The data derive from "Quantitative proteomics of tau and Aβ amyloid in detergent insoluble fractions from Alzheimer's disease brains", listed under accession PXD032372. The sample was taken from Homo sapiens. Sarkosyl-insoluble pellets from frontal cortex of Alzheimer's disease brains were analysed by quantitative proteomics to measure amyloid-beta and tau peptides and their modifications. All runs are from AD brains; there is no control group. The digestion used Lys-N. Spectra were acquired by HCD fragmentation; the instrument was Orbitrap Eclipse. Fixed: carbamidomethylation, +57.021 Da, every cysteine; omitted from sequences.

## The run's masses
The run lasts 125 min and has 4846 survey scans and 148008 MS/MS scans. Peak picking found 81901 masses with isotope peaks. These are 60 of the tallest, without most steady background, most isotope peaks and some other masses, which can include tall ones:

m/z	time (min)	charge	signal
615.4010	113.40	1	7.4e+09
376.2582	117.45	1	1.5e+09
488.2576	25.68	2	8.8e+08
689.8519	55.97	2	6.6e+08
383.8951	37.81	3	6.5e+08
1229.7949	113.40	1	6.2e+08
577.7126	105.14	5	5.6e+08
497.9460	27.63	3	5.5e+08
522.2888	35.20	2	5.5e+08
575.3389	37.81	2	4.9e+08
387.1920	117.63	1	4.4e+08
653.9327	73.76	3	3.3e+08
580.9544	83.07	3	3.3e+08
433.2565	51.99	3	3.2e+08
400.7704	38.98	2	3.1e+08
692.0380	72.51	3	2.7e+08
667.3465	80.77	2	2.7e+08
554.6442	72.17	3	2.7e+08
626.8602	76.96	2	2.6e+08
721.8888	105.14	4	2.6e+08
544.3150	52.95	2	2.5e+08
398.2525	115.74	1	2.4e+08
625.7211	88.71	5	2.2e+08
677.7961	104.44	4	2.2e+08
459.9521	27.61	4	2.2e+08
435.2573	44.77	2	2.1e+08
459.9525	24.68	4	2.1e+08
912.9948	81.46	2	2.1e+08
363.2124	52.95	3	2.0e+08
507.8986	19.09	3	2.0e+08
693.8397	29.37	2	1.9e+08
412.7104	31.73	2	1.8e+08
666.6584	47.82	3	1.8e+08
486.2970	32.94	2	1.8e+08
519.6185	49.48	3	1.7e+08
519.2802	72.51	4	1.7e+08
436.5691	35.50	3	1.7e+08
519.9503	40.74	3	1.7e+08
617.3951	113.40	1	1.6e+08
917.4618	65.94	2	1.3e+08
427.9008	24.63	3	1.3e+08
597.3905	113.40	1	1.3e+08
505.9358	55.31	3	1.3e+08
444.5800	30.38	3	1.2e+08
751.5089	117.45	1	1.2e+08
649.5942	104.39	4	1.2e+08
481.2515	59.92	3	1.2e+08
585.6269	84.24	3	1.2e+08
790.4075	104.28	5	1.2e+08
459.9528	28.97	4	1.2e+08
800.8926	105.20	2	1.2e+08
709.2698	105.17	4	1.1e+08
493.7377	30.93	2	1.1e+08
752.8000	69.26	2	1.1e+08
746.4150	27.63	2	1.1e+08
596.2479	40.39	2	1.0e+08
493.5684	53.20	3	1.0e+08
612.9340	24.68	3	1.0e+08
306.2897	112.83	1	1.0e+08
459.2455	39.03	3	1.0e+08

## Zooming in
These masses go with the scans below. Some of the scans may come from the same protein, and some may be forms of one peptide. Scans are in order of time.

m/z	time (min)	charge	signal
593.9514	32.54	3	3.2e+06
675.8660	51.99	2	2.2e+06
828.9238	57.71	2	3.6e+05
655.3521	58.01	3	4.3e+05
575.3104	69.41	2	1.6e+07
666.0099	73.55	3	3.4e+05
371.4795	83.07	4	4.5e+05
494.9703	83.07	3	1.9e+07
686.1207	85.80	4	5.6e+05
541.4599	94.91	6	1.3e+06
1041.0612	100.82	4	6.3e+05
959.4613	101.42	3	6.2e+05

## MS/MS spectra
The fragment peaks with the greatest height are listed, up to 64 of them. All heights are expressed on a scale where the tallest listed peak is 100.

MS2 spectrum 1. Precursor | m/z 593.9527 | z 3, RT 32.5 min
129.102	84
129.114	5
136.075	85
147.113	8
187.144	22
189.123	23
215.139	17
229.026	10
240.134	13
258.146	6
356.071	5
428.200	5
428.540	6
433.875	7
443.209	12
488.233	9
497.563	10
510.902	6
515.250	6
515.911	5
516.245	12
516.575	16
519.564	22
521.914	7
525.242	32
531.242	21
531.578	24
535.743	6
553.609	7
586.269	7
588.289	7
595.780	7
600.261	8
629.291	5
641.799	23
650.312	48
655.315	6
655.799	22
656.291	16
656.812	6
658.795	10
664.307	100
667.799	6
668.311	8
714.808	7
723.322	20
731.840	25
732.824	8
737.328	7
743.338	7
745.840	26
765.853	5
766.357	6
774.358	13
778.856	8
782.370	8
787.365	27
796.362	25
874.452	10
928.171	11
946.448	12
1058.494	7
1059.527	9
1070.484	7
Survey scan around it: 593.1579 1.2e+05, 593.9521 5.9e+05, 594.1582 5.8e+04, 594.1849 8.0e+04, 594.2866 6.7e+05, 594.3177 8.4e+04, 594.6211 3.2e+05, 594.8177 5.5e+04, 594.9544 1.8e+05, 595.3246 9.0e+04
Interpretation: KEDAANNYARGHYTIG
ID confidence: 99%
Other contenders: none
Identified fragments:
189.123 y2
874.452 y8
258.146 b2
515.250 b5
629.291 b6
743.338 b7
595.780 b11 2+
664.307 b12 2+
745.840 b13 2+
796.362 b14 2+
240.134 b2-H2O
655.315 b12-H2O 2+
655.799 b12-NH3 2+
737.328 b13-NH3 2+
787.365 b14-H2O 2+
129.114 imm R
136.075 imm Y

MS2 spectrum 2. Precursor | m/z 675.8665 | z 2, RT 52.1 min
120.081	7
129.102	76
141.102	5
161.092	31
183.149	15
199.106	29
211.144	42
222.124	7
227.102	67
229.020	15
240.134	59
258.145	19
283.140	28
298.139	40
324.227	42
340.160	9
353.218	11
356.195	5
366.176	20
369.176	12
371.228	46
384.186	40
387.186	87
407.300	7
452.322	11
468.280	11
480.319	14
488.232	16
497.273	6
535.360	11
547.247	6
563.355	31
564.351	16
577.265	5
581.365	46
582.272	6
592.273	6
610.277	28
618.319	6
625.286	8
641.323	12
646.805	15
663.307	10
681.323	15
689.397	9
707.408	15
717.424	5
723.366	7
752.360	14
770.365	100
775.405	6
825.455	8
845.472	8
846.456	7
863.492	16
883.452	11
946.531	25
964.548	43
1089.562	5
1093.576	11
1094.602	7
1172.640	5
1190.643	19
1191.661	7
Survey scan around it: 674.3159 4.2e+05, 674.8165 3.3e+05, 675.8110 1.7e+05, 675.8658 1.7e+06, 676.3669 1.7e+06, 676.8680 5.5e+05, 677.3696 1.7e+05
Interpretation: EKPLLPGQTPEAA
ID confidence: 98%
Other contenders: none
Identified fragments:
161.092 y2
387.186 y4
488.232 y5
770.365 y8
883.452 y9
1093.576 y11
258.145 b2
468.280 b4
581.365 b5
863.492 b8
964.548 b9
1190.643 b11
369.176 y4-H2O
752.360 y8-H2O
240.134 b2-H2O
563.355 b5-H2O
717.424 b7-H2O
845.472 b8-H2O
846.456 b8-NH3
946.531 b9-H2O
1172.640 b11-H2O
183.149 PL-CO internal
199.106 TP internal
211.144 PL internal
227.102 PE internal
283.140 PGQ internal
298.139 PEA internal
324.227 PLL internal
384.186 PGQT internal
452.322 KPLL internal
610.277 PGQTPE internal

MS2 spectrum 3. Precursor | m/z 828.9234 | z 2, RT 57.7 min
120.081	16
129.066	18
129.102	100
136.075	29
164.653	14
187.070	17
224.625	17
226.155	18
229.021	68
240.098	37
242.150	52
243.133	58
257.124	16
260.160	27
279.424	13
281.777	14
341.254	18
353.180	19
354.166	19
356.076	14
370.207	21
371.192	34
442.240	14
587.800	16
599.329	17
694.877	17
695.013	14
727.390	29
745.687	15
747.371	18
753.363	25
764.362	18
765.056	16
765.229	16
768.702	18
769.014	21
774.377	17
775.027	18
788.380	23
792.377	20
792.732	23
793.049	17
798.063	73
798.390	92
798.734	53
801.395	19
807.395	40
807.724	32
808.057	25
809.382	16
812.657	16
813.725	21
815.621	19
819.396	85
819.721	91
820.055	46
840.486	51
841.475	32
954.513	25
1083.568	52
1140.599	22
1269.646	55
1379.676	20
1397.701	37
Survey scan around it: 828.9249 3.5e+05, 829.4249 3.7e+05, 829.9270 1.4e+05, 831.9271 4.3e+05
Interpretation: KVLEEQINEGEQQL
ID confidence: 99%
Other contenders: none
Identified fragments:
260.160 y2
341.254 b3
599.329 b5
727.390 b6
840.486 b7
954.513 b8
1083.568 b9
1140.599 b10
1269.646 b11
1397.701 b12
242.150 y2-H2O
243.133 y2-NH3
370.207 y3-H2O
371.192 y3-NH3
1379.676 b12-H2O

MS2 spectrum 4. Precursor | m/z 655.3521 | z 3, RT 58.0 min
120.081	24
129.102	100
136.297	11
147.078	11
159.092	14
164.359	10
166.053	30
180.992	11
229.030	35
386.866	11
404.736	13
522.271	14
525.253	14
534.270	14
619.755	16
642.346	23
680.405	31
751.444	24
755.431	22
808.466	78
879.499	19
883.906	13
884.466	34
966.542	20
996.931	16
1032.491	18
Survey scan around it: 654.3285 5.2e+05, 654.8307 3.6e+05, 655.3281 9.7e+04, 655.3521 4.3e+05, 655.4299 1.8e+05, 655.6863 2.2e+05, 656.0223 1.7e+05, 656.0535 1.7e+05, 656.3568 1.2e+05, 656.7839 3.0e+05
Interpretation: KVDVEALENSAGATYIRK
ID confidence: 90%
Other contenders: none
Identified fragments:
680.405 y5
751.444 y6
808.466 y7
404.736 y7 2+
879.499 y8
966.542 y9
642.346 b6
755.431 b7
884.466 b8
129.102 y1-H2O
534.270 b10-H2O 2+

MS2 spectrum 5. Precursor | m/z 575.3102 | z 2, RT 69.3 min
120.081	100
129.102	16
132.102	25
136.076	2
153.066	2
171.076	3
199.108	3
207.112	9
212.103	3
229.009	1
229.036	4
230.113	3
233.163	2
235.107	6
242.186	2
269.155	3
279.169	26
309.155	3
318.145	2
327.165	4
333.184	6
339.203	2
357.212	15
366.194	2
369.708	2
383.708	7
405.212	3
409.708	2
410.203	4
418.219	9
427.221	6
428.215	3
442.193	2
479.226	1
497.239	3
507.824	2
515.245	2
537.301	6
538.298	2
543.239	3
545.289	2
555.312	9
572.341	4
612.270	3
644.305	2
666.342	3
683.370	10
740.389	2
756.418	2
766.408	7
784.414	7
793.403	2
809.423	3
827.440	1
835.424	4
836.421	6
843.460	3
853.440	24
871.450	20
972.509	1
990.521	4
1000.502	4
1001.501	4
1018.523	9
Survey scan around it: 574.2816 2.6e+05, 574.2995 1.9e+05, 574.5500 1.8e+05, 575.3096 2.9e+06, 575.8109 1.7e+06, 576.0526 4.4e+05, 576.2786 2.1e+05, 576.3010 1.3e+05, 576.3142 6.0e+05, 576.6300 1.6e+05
Interpretation: KLDPTQTSFL
ID confidence: 99%
Other contenders: none
Identified fragments:
132.102 y1
279.169 y2
793.403 y7
242.186 b2
357.212 b3
555.312 b5
683.370 b6
784.414 b7
871.450 b8
1018.523 b9
339.203 b3-H2O
537.301 b5-H2O
269.155 b5-H2O 2+
666.342 b6-NH3
333.184 b6-H2O 2+
766.408 b7-H2O
383.708 b7-H2O 2+
853.440 b8-H2O
427.221 b8-H2O 2+
1000.502 b9-H2O
756.418 a7
843.460 a8
990.521 a9
199.108 PT internal
207.112 SF-CO internal
212.103 TQ-H2O internal
230.113 TQ internal
235.107 SF internal
309.155 PTQ-H2O internal
327.165 PTQ internal
428.215 PTQT internal
442.193 DPTQ internal
515.245 PTQTS internal
120.081 imm F
1001.501 b9-H2O 13C

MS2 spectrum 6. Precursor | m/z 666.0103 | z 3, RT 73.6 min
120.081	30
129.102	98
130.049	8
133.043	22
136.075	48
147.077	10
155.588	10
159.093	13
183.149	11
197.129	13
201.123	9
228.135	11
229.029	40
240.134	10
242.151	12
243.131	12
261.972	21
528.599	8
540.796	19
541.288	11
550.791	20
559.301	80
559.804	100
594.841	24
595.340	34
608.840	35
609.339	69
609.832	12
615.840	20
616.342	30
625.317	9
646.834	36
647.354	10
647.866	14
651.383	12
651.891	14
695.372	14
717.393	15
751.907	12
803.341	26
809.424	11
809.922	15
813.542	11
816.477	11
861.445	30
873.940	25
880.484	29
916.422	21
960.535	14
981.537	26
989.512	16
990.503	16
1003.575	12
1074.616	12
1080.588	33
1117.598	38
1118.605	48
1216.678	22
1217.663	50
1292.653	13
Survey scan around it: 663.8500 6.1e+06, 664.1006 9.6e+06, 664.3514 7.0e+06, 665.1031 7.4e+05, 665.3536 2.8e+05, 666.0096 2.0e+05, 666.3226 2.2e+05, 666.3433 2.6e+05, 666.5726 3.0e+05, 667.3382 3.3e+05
Interpretation: KQQCEELVTGTVRTFSL
ID confidence: 90%
Other contenders: none
Identified fragments:
880.484 y8
981.537 y9
1080.588 y10
540.796 y10 2+
803.341 b6
916.422 b7
201.123 y2-H2O
717.393 y13-H2O 2+
861.445 y15-H2O 2+
240.134 b2-NH3
120.081 b2-H2O 2+
133.043 imm C(cam)

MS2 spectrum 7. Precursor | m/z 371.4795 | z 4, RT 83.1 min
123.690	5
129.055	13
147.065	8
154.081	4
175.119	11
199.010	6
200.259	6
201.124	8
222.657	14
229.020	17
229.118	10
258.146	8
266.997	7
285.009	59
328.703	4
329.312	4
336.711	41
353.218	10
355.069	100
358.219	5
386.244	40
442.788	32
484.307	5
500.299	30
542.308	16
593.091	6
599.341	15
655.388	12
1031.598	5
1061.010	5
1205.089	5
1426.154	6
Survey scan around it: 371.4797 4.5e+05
Interpretation: KEIIDLVLDRIR
ID confidence: 99%
Other contenders: none
Identified fragments:
175.119 y1
222.657 y3 2+
336.711 y5 2+
386.244 y6 2+
442.788 y7 2+
500.299 y8 2+
258.146 b2
484.307 b4
599.341 b5
542.308 y4-NH3
655.388 y5-NH3
353.218 b3-H2O
201.124 ID-CO internal
229.118 ID internal

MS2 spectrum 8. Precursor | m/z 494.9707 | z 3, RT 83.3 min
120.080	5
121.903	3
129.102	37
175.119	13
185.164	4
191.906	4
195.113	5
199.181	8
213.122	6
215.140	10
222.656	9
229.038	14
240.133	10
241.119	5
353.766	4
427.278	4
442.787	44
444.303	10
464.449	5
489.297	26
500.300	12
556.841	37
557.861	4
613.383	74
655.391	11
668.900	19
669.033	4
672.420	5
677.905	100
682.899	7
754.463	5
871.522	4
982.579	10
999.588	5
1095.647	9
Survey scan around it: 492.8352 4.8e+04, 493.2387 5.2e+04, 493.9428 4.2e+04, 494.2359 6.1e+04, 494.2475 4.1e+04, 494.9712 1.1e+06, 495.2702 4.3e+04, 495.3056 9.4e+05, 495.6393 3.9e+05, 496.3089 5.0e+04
Same neutral mass as scan 7, in a different charge state and at about the same time. Recurring here: scan 7's y1, y3 2+, y7 2+ and y8 2+.
Interpretation: KEIIDLVLDRIR
ID confidence: 99%
Other contenders: none
Identified fragments:
175.119 y1
444.303 y3
222.656 y3 2+
672.420 y5
442.787 y7 2+
999.588 y8
500.300 y8 2+
556.841 y9 2+
613.383 y10 2+
677.905 y11 2+
427.278 y3-NH3
655.391 y5-NH3
754.463 y6-NH3
1095.647 y9-NH3
668.900 y11-H2O 2+
240.133 b2-H2O
241.119 b2-NH3
489.297 p-NH3 3+

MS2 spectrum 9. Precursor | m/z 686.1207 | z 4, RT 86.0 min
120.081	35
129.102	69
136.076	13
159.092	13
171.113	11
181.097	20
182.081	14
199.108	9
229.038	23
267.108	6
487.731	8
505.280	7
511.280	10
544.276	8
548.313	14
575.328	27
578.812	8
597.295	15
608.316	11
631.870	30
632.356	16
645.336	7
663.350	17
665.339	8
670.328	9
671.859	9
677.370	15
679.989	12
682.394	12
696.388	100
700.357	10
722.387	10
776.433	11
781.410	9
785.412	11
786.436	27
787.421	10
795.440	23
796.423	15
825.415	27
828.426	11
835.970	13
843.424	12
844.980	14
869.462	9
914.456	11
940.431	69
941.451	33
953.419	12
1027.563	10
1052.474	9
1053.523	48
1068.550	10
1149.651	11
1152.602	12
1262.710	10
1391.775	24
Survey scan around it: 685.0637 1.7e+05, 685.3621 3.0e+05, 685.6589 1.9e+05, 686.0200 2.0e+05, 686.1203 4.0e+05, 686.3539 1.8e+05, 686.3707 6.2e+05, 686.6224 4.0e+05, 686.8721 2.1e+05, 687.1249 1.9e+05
Interpretation: KHVPRAVFVDLEPTVIDEVRTGTY
ID confidence: 90%
Other contenders: none
Identified fragments:
182.081 y1
597.295 y5
825.415 y7
940.431 y8
1053.523 y9
1152.602 y10
1149.651 b10
575.328 b10 2+
631.870 b11 2+
1391.775 b12
696.388 b12 2+
795.440 b14 2+
844.980 b15 2+
786.436 b14-H2O 2+
835.970 b15-H2O 2+
171.113 AV internal
181.097 PT-H2O internal
199.108 PT internal
120.081 imm F
136.076 imm Y

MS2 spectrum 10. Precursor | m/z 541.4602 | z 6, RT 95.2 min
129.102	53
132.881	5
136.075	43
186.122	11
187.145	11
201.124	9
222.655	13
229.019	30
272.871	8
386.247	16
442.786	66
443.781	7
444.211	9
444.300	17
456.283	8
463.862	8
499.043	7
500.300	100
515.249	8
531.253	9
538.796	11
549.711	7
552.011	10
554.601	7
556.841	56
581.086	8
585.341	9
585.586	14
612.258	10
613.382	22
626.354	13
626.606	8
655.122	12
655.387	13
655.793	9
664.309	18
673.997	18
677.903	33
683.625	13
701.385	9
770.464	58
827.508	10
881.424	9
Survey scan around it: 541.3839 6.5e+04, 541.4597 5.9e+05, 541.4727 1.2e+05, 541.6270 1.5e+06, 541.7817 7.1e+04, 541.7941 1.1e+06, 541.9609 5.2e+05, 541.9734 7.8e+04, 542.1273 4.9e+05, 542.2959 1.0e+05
Relative to scan 8, the neutral mass is about 1760.83 Da heavier. The peaks in common include scan 8's y3, y3 2+, y7 2+, y8 2+, y9 2+, y10 2+ and y11 2+.
Interpretation: KEDAANNYARGHYTIGKEIIDLVLDRIR
ID confidence: 90%
Other contenders: none
Identified fragments:
444.300 y3
222.655 y3 2+
386.247 y6 2+
442.786 y7 2+
500.300 y8 2+
556.841 y9 2+
613.382 y10 2+
677.903 y11 2+
770.464 y13 2+
444.211 b4
515.249 b5
664.309 b12 2+
531.253 b14 3+
881.424 b16 2+
655.387 y5-NH3
612.258 b6-NH3
655.793 b12-NH3 2+
186.122 GK internal
136.075 imm Y

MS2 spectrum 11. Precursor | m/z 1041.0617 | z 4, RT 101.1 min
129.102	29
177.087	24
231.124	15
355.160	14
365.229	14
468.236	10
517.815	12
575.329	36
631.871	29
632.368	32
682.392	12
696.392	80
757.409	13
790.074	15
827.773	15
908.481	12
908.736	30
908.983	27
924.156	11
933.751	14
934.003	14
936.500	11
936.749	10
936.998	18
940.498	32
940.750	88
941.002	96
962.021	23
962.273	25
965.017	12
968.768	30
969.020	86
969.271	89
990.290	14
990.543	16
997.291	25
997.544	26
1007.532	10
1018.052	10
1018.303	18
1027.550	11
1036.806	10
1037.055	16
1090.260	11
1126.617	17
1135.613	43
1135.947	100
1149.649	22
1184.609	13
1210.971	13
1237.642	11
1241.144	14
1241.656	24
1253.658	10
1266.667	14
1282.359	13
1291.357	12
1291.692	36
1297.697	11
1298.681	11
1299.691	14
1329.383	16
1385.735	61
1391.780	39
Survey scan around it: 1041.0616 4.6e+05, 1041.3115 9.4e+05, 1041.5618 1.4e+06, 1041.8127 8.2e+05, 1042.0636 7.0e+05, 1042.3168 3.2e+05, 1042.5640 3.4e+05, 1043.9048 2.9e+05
Compared with scan 9, the neutral mass is about 1419.76 Da heavier. Recurring here: scan 9's b10, b10 2+, b11 2+, b12 and b12 2+.
Interpretation: KHVPRAVFVDLEPTVIDEVRTGTYRQLFHPEQLITG
ID confidence: 90%
Other contenders: none
Identified fragments:
177.087 y2
757.409 y7
1385.735 y24 2+
924.156 y24 3+
365.229 b3
517.815 b9 2+
1149.649 b10
575.329 b10 2+
631.871 b11 2+
1391.780 b12
696.392 b12 2+
908.481 b24 3+
1135.613 b29 3+
1210.971 b31 3+
1253.658 b32 3+
1291.357 b33 3+
1036.806 p-NH3 4+
355.160 PEQ internal
632.368 b11 2+ 13C
1037.055 p-NH3 4+ 13C
1135.947 b29 3+ 13C
1291.692 b33 3+ 13C

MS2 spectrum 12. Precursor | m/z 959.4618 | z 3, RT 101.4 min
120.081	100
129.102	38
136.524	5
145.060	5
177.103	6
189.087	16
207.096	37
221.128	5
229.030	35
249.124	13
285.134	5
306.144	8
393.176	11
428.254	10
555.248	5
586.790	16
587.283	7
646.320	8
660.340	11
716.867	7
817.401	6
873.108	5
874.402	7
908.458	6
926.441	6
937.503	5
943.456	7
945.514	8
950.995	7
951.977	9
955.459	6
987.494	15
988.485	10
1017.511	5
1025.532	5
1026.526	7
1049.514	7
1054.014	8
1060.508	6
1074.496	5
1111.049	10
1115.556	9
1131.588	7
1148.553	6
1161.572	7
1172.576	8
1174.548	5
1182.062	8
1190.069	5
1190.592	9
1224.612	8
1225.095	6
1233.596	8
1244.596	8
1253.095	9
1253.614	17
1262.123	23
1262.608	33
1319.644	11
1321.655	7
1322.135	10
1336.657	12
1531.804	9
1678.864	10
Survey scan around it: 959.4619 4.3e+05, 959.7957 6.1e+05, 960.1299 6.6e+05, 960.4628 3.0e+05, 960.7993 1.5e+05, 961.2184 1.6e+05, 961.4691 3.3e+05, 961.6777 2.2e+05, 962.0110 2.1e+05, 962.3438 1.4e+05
Interpretation: KLADQCTGLQGFLVFHSFGGGTGSGFTS
ID confidence: 99%
Other contenders: none
Identified fragments:
207.096 y2
555.248 y6
428.254 b4
817.401 b7
874.402 b8
987.494 b9
1115.556 b10
1172.576 b11
586.790 b11 2+
1319.644 b12
716.867 b13 2+
1531.804 b14
1678.864 b15
908.458 b16 2+
951.977 b17 2+
1025.532 b18 2+
1054.014 b19 2+
1111.049 b21 2+
1161.572 b22 2+
1190.069 b23 2+
1233.596 b24 2+
1262.123 b25 2+
189.087 y2-H2O
393.176 y4-H2O
943.456 b17-NH3 2+
1224.612 b24-H2O 2+
1225.095 b24-NH3 2+
1253.095 b25-H2O 2+
1253.614 b25-NH3 2+
145.060 GS internal
221.128 FT-CO internal
249.124 FT internal
285.134 FH internal
306.144 GFT internal
120.081 imm F

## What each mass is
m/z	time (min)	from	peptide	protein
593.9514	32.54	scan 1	KEDAANNYARGHYTIG	TUBA1B (or a close relative)
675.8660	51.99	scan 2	EKPLLPGQTPEAA	NDRG2
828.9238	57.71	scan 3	KVLEEQINEGEQQL	SNX4
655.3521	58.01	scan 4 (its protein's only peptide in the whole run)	KVDVEALENSAGATYIRK	SRP72 (rests on one peptide)
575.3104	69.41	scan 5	KLDPTQTSFL	NDRG2
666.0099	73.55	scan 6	KQQCEELVTGTVRTFSL	SNX4
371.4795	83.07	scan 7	KEIIDLVLDRIR	TUBA1B (or a close relative)
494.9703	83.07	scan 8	KEIIDLVLDRIR	TUBA1B (or a close relative)
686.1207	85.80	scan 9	KHVPRAVFVDLEPTVIDEVRTGTY	TUBA1B (or a close relative)
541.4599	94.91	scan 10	KEDAANNYARGHYTIGKEIIDLVLDRIR	TUBA1B (or a close relative)
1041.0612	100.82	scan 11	KHVPRAVFVDLEPTVIDEVRTGTYRQLFHPEQLITG	TUBA1B (or a close relative)
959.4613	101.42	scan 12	KLADQCTGLQGFLVFHSFGGGTGSGFTS	TUBA1B (or a close relative)

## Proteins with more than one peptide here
- Scans 1, 7, 8, 9, 10, 11 and 12: 6 peptides of Tubulin alpha-1B chain (TUBA1B, P68363). These scans cover residues 60-151 of its 451 residues. Each could also come from a close relative.
- Scans 2 and 5: 2 peptides of Protein NDRG2 (NDRG2, Q9UN36). These scans cover residues 12-24 and 277-286 of its 371 residues.
- Scans 3 and 6: 2 peptides of Sorting nexin-4 (SNX4, O95219). These scans cover residues 339-355 and 376-389 of its 450 residues.